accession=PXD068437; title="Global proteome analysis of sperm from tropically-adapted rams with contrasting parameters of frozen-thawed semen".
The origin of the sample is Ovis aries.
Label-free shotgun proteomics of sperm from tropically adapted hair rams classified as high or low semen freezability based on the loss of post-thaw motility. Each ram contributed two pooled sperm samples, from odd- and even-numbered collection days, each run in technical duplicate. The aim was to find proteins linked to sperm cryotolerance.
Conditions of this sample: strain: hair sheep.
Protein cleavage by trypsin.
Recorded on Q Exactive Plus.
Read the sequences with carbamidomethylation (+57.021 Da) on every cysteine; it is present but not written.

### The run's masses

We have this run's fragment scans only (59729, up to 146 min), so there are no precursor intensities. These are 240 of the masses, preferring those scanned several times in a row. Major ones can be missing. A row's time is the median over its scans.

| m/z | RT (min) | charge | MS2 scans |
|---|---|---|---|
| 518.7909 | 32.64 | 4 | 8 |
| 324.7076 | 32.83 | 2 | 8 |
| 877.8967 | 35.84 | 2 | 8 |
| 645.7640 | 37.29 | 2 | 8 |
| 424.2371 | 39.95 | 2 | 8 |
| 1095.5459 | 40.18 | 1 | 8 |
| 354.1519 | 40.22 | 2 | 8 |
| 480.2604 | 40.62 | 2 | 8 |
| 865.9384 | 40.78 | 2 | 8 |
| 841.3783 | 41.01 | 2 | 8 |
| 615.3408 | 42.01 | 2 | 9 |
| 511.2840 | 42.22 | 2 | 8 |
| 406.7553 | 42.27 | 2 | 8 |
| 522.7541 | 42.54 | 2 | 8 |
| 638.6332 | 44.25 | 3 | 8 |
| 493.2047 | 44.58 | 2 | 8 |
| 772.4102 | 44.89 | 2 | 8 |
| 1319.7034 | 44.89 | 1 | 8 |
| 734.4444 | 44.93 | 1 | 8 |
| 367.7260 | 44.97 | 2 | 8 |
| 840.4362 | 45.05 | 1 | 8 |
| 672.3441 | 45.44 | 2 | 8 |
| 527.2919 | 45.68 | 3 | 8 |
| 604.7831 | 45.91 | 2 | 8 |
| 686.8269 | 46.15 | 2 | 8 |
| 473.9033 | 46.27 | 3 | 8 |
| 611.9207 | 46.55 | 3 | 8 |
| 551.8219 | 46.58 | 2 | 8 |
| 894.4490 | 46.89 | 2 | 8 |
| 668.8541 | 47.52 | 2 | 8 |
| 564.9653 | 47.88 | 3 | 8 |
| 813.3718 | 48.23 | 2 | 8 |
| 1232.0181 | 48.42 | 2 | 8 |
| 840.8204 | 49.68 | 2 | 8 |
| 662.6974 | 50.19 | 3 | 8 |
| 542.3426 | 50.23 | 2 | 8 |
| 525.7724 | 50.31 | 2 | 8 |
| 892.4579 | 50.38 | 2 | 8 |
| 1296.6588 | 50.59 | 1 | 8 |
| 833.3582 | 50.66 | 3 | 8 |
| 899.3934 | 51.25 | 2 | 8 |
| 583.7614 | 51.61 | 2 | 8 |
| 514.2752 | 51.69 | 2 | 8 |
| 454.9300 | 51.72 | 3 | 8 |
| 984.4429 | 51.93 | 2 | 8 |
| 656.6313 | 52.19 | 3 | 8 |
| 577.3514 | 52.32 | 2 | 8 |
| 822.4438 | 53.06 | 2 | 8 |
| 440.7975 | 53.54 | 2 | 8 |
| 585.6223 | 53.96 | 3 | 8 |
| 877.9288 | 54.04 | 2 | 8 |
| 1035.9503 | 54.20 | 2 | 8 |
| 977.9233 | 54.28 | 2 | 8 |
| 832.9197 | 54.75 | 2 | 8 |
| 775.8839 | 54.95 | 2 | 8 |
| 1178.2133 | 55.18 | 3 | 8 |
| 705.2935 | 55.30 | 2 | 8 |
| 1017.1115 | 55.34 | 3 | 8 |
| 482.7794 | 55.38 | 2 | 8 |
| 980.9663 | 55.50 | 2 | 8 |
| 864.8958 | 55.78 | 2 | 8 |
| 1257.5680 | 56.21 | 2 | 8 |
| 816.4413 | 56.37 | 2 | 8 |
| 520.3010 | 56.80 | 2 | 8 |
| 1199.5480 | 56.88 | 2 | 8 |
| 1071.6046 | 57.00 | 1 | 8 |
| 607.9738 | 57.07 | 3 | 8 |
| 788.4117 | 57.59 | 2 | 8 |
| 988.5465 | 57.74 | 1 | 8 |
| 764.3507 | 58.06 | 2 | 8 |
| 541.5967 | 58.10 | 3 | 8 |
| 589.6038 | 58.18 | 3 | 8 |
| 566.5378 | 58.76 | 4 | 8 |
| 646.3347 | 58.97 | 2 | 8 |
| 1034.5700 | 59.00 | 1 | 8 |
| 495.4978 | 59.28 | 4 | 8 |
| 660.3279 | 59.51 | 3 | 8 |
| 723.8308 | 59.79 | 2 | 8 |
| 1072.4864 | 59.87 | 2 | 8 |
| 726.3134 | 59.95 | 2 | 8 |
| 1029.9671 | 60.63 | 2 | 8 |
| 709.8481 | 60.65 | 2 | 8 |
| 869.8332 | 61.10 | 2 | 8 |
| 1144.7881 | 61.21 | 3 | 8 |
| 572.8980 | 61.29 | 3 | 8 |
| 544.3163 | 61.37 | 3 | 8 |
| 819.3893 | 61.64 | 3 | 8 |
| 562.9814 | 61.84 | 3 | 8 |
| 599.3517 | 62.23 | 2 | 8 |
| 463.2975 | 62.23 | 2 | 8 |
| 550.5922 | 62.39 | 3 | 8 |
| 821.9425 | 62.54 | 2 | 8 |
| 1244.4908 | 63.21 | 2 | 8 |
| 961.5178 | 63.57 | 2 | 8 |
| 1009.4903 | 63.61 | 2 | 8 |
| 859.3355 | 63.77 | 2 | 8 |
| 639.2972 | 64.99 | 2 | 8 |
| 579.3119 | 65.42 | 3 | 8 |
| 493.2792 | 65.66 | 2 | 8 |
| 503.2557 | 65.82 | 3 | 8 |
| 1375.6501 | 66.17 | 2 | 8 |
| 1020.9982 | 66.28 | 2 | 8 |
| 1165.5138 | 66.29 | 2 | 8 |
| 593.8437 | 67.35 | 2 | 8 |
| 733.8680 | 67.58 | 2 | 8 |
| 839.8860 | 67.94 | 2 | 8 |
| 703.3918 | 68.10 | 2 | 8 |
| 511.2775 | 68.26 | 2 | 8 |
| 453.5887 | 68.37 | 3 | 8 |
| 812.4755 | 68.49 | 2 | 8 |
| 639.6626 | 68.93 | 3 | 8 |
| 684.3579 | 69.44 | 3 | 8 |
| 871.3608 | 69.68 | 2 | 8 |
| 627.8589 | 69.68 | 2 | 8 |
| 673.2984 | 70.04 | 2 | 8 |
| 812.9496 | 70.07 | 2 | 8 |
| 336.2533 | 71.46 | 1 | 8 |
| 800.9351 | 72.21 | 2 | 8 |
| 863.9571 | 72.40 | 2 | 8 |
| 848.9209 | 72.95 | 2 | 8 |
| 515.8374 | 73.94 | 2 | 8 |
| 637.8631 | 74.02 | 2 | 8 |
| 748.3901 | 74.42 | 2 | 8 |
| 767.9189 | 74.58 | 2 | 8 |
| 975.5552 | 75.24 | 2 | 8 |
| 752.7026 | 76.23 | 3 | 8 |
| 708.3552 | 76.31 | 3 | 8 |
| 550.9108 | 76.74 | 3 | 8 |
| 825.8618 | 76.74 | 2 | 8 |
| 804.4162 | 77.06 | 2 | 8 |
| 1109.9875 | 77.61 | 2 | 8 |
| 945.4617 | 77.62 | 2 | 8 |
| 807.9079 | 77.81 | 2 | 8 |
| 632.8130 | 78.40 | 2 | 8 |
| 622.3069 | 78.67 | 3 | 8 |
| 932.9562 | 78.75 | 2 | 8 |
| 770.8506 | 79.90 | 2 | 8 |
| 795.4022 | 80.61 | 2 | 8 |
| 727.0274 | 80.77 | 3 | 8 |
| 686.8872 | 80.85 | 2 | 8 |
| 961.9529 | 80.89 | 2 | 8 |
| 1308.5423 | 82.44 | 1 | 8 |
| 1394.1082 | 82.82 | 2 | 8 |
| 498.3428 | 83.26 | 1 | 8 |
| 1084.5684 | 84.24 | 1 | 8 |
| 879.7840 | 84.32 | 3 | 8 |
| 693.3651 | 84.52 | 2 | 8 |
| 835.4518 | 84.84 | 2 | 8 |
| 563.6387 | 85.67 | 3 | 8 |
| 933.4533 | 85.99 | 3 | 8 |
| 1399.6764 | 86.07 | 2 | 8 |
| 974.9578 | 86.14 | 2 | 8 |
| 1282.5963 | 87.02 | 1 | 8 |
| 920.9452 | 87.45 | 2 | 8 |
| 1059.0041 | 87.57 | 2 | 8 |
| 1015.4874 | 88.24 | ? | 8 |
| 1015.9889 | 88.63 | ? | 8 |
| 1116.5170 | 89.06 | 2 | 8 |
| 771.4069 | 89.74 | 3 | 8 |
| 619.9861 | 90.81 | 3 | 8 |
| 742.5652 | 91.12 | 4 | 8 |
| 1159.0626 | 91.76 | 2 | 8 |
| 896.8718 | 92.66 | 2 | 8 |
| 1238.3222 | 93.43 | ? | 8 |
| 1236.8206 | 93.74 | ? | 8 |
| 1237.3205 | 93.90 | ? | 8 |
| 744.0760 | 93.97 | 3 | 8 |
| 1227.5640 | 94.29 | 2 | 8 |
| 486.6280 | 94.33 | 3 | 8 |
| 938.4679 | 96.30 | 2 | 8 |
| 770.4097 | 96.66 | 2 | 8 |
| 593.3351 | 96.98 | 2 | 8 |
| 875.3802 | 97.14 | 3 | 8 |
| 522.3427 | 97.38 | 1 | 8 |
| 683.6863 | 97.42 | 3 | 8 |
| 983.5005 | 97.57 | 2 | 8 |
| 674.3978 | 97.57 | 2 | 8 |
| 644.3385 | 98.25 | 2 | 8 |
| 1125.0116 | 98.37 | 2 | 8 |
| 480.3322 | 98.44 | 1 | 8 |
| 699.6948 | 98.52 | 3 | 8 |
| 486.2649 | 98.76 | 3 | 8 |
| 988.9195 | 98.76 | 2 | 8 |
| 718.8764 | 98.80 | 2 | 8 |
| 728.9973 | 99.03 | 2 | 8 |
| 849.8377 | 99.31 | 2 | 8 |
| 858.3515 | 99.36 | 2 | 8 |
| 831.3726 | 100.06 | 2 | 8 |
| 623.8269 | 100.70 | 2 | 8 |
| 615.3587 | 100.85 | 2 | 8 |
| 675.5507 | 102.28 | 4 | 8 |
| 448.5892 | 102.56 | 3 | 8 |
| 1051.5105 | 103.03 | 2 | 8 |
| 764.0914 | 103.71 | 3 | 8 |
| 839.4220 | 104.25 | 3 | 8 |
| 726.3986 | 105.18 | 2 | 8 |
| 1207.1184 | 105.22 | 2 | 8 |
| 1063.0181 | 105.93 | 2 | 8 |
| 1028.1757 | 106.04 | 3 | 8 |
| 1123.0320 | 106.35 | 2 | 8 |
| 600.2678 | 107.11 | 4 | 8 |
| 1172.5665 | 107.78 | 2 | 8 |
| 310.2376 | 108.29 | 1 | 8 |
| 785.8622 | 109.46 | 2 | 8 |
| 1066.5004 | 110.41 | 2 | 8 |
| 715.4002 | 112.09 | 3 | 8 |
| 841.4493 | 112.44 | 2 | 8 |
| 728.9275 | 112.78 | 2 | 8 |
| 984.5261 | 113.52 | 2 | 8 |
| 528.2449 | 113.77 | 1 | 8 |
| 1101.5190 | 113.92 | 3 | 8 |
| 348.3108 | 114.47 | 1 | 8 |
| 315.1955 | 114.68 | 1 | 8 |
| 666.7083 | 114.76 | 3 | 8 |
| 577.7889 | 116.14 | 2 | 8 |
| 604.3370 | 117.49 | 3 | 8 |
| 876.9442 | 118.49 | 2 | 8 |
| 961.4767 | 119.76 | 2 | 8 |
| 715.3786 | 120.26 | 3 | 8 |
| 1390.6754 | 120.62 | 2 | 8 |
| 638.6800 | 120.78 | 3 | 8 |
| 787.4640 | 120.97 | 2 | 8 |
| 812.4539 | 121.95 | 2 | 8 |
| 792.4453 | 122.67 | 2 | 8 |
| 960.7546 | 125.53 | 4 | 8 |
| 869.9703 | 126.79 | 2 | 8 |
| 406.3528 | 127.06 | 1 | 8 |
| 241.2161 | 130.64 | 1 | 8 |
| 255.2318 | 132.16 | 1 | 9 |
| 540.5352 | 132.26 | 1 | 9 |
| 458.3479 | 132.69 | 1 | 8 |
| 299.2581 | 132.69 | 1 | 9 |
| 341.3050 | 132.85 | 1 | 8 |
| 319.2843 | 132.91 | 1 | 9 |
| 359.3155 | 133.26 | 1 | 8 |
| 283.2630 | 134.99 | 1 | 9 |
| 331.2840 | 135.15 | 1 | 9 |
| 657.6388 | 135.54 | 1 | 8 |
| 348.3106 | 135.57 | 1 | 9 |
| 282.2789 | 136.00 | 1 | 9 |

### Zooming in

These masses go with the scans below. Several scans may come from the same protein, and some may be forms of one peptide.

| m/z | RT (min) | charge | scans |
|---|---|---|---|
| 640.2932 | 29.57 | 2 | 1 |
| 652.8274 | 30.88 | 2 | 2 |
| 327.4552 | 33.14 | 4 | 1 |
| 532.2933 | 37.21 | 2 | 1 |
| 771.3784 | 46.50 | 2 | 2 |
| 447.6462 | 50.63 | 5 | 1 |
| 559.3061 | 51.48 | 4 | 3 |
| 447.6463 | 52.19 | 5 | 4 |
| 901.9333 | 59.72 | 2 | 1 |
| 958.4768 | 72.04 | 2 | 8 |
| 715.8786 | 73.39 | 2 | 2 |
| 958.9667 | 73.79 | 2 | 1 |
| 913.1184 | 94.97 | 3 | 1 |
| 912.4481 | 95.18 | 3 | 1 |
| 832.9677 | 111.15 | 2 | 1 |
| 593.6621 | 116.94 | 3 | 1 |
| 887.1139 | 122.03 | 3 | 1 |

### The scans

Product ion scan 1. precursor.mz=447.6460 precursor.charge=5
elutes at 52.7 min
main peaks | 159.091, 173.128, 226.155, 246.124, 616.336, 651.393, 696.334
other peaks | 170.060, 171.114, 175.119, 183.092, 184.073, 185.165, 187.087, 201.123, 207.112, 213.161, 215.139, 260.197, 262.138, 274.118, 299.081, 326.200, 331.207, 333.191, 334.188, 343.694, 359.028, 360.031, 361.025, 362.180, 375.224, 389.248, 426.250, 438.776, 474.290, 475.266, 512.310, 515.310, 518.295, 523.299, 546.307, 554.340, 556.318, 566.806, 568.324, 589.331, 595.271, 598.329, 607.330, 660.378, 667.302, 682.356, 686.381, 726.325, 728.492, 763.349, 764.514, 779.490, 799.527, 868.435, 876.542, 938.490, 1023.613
Best hit: SWNQQHFALVFPKPPRPGK [90%]
From: Uncharacterized protein (A0AC11AV00)
Matched peaks:
159.091 immonium W
246.124 a2
274.118 b2
326.200 y6++
438.776 y8++
512.310 y9++
554.340 y5
651.393 y6
779.490 y7
876.542 y8
1023.613 y9

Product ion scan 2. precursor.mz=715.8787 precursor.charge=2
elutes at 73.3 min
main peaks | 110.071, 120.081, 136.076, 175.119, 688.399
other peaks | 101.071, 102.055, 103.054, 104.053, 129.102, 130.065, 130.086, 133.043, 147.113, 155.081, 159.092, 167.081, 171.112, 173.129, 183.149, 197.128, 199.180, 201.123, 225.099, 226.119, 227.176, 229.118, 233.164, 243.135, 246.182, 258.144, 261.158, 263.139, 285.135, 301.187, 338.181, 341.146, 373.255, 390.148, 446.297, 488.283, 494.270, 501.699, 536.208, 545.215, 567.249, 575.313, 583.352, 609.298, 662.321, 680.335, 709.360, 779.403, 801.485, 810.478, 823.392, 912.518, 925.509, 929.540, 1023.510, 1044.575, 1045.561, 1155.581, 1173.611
Best hit: SGLEDQLLSDVVR [99%]
From: AAA+ ATPase domain-containing protein (JEQ12_013853, A0A836AG18)
Matched peaks:
101.071 immonium Q
102.055 immonium E
175.119 y1
258.144 b3
373.255 y3
488.283 y4
575.313 y5
688.399 y6
801.485 y7
912.518 y8-NH3
929.540 y8
1044.575 y9
1173.611 y10

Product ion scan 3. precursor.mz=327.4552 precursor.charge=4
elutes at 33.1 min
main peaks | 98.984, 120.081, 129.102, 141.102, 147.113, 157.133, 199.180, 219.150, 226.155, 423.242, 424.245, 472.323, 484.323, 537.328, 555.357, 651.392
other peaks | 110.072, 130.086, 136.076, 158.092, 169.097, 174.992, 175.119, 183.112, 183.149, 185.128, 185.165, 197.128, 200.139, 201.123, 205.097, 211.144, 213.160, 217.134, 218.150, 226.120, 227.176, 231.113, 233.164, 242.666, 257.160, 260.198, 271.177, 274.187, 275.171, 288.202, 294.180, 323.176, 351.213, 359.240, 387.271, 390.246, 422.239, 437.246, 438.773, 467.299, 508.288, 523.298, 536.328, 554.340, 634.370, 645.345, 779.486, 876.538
Relative to scan 1, the neutral mass is about 927.40 Da lighter. The peaks in common include that scan's y5, y6, y7, y8 and y8++.
Best hit: ALVFPKPPRPGK [99%]
From: Uncharacterized protein (A0AC11AV00)
Matched peaks:
120.081 immonium F
129.102 y1-H2O
130.086 y1-NH3
147.113 y1
157.133 a2
185.128 b2
351.213 internal PPR
390.246 y7++
438.773 y8++
554.340 y5
634.370 y6-NH3
651.392 y6
779.486 y7
876.538 y8

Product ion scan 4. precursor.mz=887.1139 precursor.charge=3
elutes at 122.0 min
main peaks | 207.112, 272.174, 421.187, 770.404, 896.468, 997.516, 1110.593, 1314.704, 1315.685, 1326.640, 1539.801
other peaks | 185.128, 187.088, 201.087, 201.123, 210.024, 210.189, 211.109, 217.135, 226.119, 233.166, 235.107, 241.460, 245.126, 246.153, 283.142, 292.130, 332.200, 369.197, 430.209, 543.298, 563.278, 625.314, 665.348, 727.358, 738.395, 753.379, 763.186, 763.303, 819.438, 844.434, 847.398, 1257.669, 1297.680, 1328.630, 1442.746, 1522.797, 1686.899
Best hit: SFWISGFFFPQGFLTGTLQNHAR selected as M+1 [99%]
From: AAA+ ATPase domain-containing protein (JEQ12_013853, A0A836AG18)
Matched peaks:
201.123 internal IS
207.112 a2
217.135 internal FP-CO
226.119 internal PQ
235.107 b2
245.126 internal FP
246.153 y2
283.142 internal PQG
292.130 internal SGF
421.187 b3
430.209 internal FPQG
625.314 y5
738.395 y6
770.404 y14++
896.468 y8
997.516 y9
1110.593 y10
1257.669 y11
1326.640 b11-H2O
1442.746 y13
1539.801 y14

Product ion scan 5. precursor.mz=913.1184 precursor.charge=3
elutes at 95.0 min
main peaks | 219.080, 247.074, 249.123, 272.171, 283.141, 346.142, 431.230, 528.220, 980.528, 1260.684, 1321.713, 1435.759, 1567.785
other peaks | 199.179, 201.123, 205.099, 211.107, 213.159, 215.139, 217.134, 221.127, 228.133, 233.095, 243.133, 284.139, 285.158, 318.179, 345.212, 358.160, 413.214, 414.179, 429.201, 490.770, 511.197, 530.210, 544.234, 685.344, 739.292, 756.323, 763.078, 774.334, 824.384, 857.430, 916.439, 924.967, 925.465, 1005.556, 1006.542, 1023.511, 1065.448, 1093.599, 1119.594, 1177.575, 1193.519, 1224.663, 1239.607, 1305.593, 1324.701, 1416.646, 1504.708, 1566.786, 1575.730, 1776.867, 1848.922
Best hit: DMVIEDALPGQMNPMLPVVHFEPR selected as M+2 [99%]
From: AAA+ ATPase domain-containing protein (JEQ12_013853, A0A836AG18)
Matched peaks:
213.159 internal VI
215.139 internal IE-CO
219.080 a2
243.133 internal IE
247.074 b2
272.171 y2
283.141 internal PGQ
346.142 b3
358.160 internal IED
414.179 internal HFE
429.201 internal IEDA
490.770 y8++
528.220 internal PGQMN
685.344 y5
756.323 b7-H2O
774.334 b7
916.439 y16-NH3++
924.967 y16++
925.465 y16++ isotope
980.528 y8
1093.599 y9
1224.663 y10
1321.713 y11
1435.759 y12
1566.786 y13
1567.785 y13 isotope
1848.922 y16

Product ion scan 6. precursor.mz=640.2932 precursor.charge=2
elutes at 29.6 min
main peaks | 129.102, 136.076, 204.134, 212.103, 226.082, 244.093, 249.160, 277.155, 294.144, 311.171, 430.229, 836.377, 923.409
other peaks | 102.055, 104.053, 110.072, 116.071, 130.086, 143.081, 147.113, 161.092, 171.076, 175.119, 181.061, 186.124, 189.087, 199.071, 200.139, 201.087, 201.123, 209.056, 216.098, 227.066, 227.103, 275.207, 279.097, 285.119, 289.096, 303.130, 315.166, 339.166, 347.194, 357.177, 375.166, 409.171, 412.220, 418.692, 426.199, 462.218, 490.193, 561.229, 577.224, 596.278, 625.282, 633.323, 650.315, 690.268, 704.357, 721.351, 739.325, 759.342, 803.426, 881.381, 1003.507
Best hit: ENISPNYDAEK [99%]
From: Uncharacterized protein (A0AC11AV00)
Matched peaks:
102.055 a1
129.102 y1-H2O
130.086 y1-NH3
136.076 immonium Y
147.113 y1
201.087 internal AE
201.123 internal IS
212.103 internal PN
216.098 a2
226.082 b2-H2O
227.066 b2-NH3
244.093 b2
279.097 internal YD
315.166 internal NIS
339.166 b3-H2O
347.194 y3
357.177 b3
375.166 internal PNY
412.220 internal NISP
418.692 y7++
426.199 b4-H2O
462.218 y4
490.193 internal PNYD
561.229 internal PNYDA
625.282 y5
690.268 internal PNYDAE
739.325 y6
836.377 y7
923.409 y8

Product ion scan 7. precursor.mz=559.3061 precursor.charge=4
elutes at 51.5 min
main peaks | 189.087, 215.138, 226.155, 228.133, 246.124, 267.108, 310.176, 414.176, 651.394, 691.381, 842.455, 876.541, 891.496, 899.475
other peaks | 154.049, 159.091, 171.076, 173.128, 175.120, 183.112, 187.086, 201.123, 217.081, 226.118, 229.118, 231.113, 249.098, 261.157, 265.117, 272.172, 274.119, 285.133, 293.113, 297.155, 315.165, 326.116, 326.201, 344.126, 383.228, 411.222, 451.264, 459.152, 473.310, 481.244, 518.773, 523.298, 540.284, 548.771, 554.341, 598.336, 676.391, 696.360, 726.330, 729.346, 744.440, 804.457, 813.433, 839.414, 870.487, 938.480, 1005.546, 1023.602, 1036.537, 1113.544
Same neutral mass as scan 1, at another charge. Recurring here: scan 1's b2, y5, y6, y6++, y8 and y9.
Best hit: SWNQQHFALVFPKPPRPGK [90%]
From: Uncharacterized protein (A0AC11AV00)
Matched peaks:
159.091 immonium W
246.124 a2
274.119 b2
326.201 y6++
554.341 y5
651.394 y6
876.541 y8
1023.602 y9
Looks chimeric with: SEYEEHGPFFLYR, 3+, precursor 558.59. Ions: y1 175.120, b2 217.081, y3 451.264, y4 598.336, y6 842.455, y7 899.475, y8 1036.537

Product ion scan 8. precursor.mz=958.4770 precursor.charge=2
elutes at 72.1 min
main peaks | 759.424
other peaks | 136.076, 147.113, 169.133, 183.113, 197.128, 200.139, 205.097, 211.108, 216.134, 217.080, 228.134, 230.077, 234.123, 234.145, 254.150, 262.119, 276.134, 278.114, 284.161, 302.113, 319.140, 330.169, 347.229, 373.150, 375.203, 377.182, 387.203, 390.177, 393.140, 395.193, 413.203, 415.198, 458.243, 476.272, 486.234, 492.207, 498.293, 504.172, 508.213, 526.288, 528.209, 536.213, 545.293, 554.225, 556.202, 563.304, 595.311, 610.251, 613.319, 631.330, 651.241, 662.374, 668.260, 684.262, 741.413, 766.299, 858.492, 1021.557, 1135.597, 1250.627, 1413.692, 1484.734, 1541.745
Best hit: INFGAYDNYVPVSELSK [99%]
From: Uncharacterized protein (A0AC11AV00)
Matched peaks:
136.076 immonium Y
147.113 y1
169.133 internal VP-CO
197.128 internal VP
200.139 a2
205.097 internal FG
211.108 b2-NH3
216.134 y2-H2O
217.080 internal SE
228.134 b2
230.077 internal DN
234.123 internal NF-CO
234.145 y2
262.119 internal NF
276.134 internal FGA
278.114 internal NY
284.161 internal PVS
319.140 internal NFG
347.229 y3
375.203 b3
377.182 internal NYV
390.177 internal NFGA
393.140 internal YDN
413.203 internal PVSE
415.198 b4-NH3
476.272 y4
486.234 b5-NH3
492.207 internal DNYV
526.288 internal PVSEL
545.293 y5-H2O
556.202 internal YDNY
563.304 y5
613.319 internal PVSELS
662.374 y6
741.413 y7-H2O
759.424 y7
858.492 y8
1021.557 y9
1135.597 y10
1250.627 y11
1413.692 y12
1484.734 y13
1541.745 y14

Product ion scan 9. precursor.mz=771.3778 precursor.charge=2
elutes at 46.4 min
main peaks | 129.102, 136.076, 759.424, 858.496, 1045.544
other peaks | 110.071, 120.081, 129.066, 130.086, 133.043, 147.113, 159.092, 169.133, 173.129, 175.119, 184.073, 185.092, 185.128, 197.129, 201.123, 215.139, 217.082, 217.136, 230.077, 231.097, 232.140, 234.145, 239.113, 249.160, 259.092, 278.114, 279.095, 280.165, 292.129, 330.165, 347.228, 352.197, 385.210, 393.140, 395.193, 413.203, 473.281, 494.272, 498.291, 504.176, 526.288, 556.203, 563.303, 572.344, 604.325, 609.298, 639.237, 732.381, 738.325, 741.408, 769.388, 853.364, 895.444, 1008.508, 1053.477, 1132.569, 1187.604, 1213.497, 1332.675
Against scan 8, the neutral mass is about 374.20 Da lighter. Recurring here: that scan's y1, y2, y3, y5, y7 and y8.
Best hit: GAYDNYVPVSELSK [99%]
From: Uncharacterized protein (A0AC11AV00)
Matched peaks:
129.066 b2
129.102 y1-H2O
130.086 y1-NH3
136.076 immonium Y
147.113 y1
234.145 y2
292.129 b3
330.165 internal SEL
347.228 y3
393.140 internal YDN
413.203 internal PVSE
504.176 b5-NH3
526.288 internal PVSEL
556.203 internal YDNY
563.303 y5
741.408 y7-H2O
759.424 y7
858.496 y8

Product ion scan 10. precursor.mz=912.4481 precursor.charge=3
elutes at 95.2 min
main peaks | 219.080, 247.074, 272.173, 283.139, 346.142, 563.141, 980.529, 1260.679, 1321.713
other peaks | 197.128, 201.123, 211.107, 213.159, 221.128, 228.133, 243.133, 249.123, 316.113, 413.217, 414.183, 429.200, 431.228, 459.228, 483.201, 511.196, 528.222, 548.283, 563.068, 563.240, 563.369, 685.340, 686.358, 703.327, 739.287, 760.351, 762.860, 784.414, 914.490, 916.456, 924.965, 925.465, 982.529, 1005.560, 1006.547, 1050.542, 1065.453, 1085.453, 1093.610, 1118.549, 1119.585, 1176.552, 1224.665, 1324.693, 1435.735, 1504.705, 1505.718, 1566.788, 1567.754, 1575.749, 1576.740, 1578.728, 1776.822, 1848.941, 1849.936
Best hit: DMVIEDALPGQMNPMLPVVHFEPR [99%]
From: AAA+ ATPase domain-containing protein (JEQ12_013853, A0A836AG18)
Matched peaks:
197.128 internal PV
213.159 internal VI
219.080 a2
243.133 internal IE
247.074 b2
272.173 y2
283.139 internal PGQ
316.113 internal EDA
346.142 b3
414.183 internal PGQM
429.200 internal IEDA
459.228 b4
528.222 internal PGQMN
548.283 y4
685.340 y5
784.414 y6
916.456 y16-NH3++
924.965 y16++
925.465 y16++ isotope
980.529 y8
1093.610 y9
1224.665 y10
1321.713 y11
1435.735 y12
1566.788 y13
1848.941 y16
1849.936 y16 isotope

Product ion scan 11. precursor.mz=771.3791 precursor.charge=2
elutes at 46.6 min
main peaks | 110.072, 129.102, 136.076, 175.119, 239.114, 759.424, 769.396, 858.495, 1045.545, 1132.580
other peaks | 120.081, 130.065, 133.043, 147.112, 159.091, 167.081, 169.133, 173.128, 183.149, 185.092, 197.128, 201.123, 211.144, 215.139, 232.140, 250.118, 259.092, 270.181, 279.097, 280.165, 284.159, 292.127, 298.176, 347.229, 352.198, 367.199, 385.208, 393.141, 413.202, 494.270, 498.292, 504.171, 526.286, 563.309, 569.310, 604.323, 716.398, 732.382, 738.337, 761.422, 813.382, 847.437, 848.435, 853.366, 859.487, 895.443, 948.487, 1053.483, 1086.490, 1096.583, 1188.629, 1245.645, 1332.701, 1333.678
Same precursor as scan 9 and at about the same time. The peaks in common include scan 9's b3, y1, y3, y5, y7 and y8.
Best hit: GAYDNYVPVSELSK [90%]
From: Uncharacterized protein (A0AC11AV00)
Matched peaks:
129.102 y1-H2O
136.076 immonium Y
147.112 y1
284.159 internal PVS
292.127 b3
347.229 y3
393.141 internal YDN
413.202 internal PVSE
504.171 b5-NH3
526.286 internal PVSEL
563.309 y5
759.424 y7
858.495 y8

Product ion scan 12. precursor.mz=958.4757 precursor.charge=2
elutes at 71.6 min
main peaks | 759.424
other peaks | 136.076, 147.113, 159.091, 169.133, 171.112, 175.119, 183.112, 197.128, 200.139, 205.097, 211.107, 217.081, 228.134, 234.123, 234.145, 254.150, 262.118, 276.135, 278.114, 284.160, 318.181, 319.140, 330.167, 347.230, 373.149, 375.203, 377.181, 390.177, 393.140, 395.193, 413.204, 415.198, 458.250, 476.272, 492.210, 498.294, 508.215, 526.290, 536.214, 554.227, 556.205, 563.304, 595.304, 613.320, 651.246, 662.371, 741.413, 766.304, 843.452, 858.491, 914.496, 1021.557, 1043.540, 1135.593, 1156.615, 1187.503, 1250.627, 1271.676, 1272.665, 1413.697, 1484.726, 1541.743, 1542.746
The same precursor as scan 8. The peaks in common include that scan's y7, y8, y9, y10, y11, y12, y13 and y14.
Best hit: INFGAYDNYVPVSELSK [99%]
From: Uncharacterized protein (A0AC11AV00)
Matched peaks:
136.076 immonium Y
147.113 y1
169.133 internal VP-CO
197.128 internal VP
200.139 a2
205.097 internal FG
211.107 b2-NH3
217.081 internal SE
228.134 b2
234.123 internal NF-CO
234.145 y2
262.118 internal NF
276.135 internal FGA
278.114 internal NY
284.160 internal PVS
319.140 internal NFG
330.167 internal SEL
347.230 y3
375.203 b3
377.181 internal NYV
390.177 internal NFGA
393.140 internal YDN
413.204 internal PVSE
415.198 b4-NH3
476.272 y4
492.210 internal DNYV
526.290 internal PVSEL
556.205 internal YDNY
563.304 y5
613.320 internal PVSELS
662.371 y6
741.413 y7-H2O
759.424 y7
858.491 y8
1021.557 y9
1135.593 y10
1250.627 y11
1413.697 y12
1484.726 y13
1541.743 y14
1542.746 y14 isotope

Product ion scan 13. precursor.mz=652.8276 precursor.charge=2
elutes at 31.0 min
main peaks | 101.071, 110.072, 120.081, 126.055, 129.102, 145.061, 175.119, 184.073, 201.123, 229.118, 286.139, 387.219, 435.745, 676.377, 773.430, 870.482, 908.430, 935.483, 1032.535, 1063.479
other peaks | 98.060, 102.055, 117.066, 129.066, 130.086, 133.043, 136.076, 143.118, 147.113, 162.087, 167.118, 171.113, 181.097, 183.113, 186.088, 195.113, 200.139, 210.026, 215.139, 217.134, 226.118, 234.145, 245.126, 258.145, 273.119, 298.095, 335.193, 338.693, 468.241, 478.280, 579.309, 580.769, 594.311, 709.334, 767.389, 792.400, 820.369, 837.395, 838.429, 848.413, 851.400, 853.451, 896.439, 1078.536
Best hit: unidentified

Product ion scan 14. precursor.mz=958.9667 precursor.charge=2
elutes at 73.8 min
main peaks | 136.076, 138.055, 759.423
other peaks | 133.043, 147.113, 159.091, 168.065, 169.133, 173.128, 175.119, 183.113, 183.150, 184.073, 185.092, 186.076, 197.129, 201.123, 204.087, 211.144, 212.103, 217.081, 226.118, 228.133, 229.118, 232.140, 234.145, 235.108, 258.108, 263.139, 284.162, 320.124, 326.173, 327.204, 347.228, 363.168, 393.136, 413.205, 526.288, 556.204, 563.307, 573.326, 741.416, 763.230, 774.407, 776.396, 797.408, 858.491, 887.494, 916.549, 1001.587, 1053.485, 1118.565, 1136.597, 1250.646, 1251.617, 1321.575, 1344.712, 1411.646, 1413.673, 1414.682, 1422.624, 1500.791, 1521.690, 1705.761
Against scan 8, this peptide measures about 0.98 Da heavier. The peaks in common include scan 8's b2, y1, y2, y3, y5, y7 and y8. Shifted by that mass: scan 8's y10 to 1136.597, y11 to 1251.617, y12 to 1414.682.
Best hit: INFGAYDN[Deamidated]YVPVSELSK [90%]
From: Uncharacterized protein (A0AC11AV00)
Matched peaks:
136.076 immonium Y
147.113 y1
228.133 b2
234.145 y2
284.162 internal PVS
347.228 y3
413.205 internal PVSE
526.288 internal PVSEL
563.307 y5
741.416 y7-H2O
759.423 y7
858.491 y8
1118.565 y10-H2O
1136.597 y10
1251.617 y11
1414.682 y12

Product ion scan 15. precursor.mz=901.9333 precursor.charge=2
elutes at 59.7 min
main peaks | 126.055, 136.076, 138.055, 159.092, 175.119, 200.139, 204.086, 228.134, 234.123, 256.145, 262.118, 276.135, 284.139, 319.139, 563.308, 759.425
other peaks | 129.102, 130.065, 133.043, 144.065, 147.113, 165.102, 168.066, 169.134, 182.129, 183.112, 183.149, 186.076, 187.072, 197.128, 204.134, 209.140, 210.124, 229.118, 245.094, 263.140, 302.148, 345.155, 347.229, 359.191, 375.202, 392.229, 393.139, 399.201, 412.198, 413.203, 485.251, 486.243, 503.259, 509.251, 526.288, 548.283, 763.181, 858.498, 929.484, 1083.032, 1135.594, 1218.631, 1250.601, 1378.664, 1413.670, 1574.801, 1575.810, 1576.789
Relative to scan 12, the neutral mass is about 113.08 Da lighter. Shared peaks include that scan's y1, y3, y5, y7, y8, y10 and y12. Shifted by that mass: scan 12's b3 to 262.118 (b2 here).
Best hit: NFGAYDNYVPVSELSK [99%]
From: Uncharacterized protein (A0AC11AV00)
Matched peaks:
129.102 y1-H2O
136.076 immonium Y
147.113 y1
234.123 a2
245.094 b2-NH3
262.118 b2
276.135 internal FGA
319.139 b3
347.229 y3
393.139 internal YDN
413.203 internal PVSE
526.288 internal PVSEL
563.308 y5
759.425 y7
858.498 y8
1135.594 y10
1413.670 y12

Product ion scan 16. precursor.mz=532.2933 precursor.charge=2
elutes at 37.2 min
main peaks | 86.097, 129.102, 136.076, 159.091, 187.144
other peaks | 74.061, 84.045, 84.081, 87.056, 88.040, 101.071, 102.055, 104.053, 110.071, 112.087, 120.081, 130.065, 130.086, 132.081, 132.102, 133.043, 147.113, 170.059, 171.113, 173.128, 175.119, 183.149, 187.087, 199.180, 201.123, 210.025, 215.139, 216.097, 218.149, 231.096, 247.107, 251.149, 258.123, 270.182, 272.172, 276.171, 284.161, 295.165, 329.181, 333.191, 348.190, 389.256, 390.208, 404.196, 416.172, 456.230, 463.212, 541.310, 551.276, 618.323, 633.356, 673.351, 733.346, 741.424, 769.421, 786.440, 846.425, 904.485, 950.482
Best hit: ISERPSVYL [30%] or another sequence or form [70%]
From: Uncharacterized protein (A0AC11AV00), if the peptide is right
Matched peaks:
84.045 immonium E-H2O
86.097 immonium L/I
102.055 immonium E
112.087 immonium R-NH3
132.102 y1
136.076 immonium Y
173.128 a2
201.123 b2
284.161 internal PSV
295.165 y2
741.424 a7
769.421 b7

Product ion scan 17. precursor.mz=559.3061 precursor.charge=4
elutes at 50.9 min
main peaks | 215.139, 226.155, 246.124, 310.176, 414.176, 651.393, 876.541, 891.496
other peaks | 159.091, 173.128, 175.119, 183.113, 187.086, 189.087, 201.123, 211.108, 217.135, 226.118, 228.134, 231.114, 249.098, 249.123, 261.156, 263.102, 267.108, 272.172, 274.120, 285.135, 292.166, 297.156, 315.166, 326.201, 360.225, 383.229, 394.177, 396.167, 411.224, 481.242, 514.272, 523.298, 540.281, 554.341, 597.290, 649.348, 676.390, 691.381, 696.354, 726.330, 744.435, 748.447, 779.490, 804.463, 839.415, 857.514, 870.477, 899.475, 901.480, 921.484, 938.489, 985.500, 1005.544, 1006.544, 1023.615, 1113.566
Same precursor as scan 7. Recurring here: scan 7's b2, y5, y6, y6++, y8 and y9.
Best hit: SWNQQHFALVFPKPPRPGK [90%]
From: Uncharacterized protein (A0AC11AV00)
Matched peaks:
159.091 immonium W
246.124 a2
274.120 b2
326.201 y6++
554.341 y5
597.290 b10-H2O++
651.393 y6
779.490 y7
876.541 y8
1023.615 y9

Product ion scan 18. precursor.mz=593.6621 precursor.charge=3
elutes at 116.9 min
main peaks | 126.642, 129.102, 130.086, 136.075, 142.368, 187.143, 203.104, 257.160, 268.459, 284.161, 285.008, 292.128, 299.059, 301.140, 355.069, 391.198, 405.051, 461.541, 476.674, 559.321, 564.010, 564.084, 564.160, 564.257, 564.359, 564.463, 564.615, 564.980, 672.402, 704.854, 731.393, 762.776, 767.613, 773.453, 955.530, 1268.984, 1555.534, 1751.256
Best hit: TTVYQVLAETLGNLQK selected as M+1 [90%]
From: AAA+ ATPase domain-containing protein (JEQ12_013853, A0A836AG18)
Matched peaks:
129.102 y1-H2O
130.086 y1-NH3
136.075 immonium Y
203.104 b2
257.160 y2-H2O
284.161 b3-H2O
391.198 internal VYQ
559.321 y5
672.402 y6
773.453 y7
955.530 y9-H2O

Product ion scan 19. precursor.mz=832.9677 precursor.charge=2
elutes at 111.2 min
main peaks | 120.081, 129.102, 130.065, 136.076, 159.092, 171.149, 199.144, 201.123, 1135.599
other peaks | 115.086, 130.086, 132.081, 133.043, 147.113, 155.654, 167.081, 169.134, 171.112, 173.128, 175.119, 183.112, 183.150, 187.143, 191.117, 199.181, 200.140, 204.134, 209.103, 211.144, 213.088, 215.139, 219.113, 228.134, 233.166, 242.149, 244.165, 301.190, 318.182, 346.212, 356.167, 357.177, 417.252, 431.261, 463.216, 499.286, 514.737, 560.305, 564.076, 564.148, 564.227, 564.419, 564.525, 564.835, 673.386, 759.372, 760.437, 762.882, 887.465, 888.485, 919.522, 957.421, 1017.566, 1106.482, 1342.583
Best hit: VVFALTDFVIENLGK [99%]
From: AAA+ ATPase domain-containing protein (JEQ12_013853, A0A836AG18)
Matched peaks:
120.081 immonium F
129.102 y1-H2O
130.086 y1-NH3
147.113 y1
171.149 a2
199.144 b2
204.134 y2
318.182 internal VFA
346.212 b3
357.177 internal IEN
417.252 b4
431.261 y4
463.216 internal TDFV
560.305 y5
673.386 y6
919.522 y8
1135.599 y10

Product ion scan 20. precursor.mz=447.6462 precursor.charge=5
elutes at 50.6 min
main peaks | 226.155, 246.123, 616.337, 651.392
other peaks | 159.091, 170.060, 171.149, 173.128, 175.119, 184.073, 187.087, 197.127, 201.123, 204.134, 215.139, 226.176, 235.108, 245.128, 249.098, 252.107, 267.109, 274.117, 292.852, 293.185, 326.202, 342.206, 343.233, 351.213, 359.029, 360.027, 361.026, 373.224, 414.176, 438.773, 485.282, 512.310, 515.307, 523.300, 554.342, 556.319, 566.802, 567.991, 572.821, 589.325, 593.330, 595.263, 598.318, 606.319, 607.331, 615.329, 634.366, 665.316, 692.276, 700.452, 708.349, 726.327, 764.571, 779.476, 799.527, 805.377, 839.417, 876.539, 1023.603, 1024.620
Same neutral mass as scan 7, in a different charge state. Shared peaks include that scan's b2, y5, y6, y6++, y8 and y9.
Best hit: SWNQQHFALVFPKPPRPGK [90%]
From: Uncharacterized protein (A0AC11AV00)
Matched peaks:
159.091 immonium W
204.134 y2
246.123 a2
274.117 b2
292.852 y8+++
326.202 y6++
351.213 internal PPR
373.224 internal FPK
438.773 y8++
512.310 y9++
554.342 y5
634.366 y6-NH3
651.392 y6
779.476 y7
876.539 y8
1023.603 y9

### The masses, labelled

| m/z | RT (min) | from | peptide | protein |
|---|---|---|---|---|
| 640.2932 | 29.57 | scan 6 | ENISPNYDAEK | Uncharacterized protein (A0AC11AV00) |
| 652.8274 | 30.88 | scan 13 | unlabelled | - |
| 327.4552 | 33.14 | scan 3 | ALVFPKPPRPGK | Uncharacterized protein (A0AC11AV00) |
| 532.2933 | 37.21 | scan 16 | ISERPSVYL (only a guess) | Uncharacterized protein (A0AC11AV00), if the peptide is right |
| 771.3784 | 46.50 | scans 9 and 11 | GAYDNYVPVSELSK | Uncharacterized protein (A0AC11AV00) |
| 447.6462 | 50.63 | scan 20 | SWNQQHFALVFPKPPRPGK | Uncharacterized protein (A0AC11AV00) |
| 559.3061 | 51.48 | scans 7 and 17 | SWNQQHFALVFPKPPRPGK | Uncharacterized protein (A0AC11AV00) |
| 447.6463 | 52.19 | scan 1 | SWNQQHFALVFPKPPRPGK | Uncharacterized protein (A0AC11AV00) |
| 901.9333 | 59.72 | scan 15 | NFGAYDNYVPVSELSK | Uncharacterized protein (A0AC11AV00) |
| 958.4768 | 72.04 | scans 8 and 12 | INFGAYDNYVPVSELSK | Uncharacterized protein (A0AC11AV00) |
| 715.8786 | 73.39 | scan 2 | SGLEDQLLSDVVR | AAA+ ATPase domain-containing protein (A0A836AG18) |
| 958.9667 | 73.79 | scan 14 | INFGAYDN[Deamidated]YVPVSELSK | Uncharacterized protein (A0AC11AV00) |
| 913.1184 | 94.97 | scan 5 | DMVIEDALPGQMNPMLPVVHFEPR selected as M+2 | AAA+ ATPase domain-containing protein (A0A836AG18) |
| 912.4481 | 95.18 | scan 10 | DMVIEDALPGQMNPMLPVVHFEPR | AAA+ ATPase domain-containing protein (A0A836AG18) |
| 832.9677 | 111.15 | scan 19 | VVFALTDFVIENLGK | AAA+ ATPase domain-containing protein (A0A836AG18) |
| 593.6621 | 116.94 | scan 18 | TTVYQVLAETLGNLQK selected as M+1 | AAA+ ATPase domain-containing protein (A0A836AG18) |
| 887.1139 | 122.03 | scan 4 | SFWISGFFFPQGFLTGTLQNHAR selected as M+1 | AAA+ ATPase domain-containing protein (A0A836AG18) |

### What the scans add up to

- Scans 1, 3, 6, 7, 8, 9, 11, 12, 14, 15, 17 and 20: 6 peptides of Uncharacterized protein (A0AC11AV00). These scans cover residues 9-25, 27-45 and 56-66 of its 451 residues. Scan 16 may belong here too.
- Scans 2, 4, 5, 10, 18 and 19: 5 peptides of AAA+ ATPase domain-containing protein (JEQ12_013853, A0A836AG18). These scans cover residues 1756-1771, 3192-3204, 3501-3515, 3981-4003 and 4070-4093 of its 4240 residues.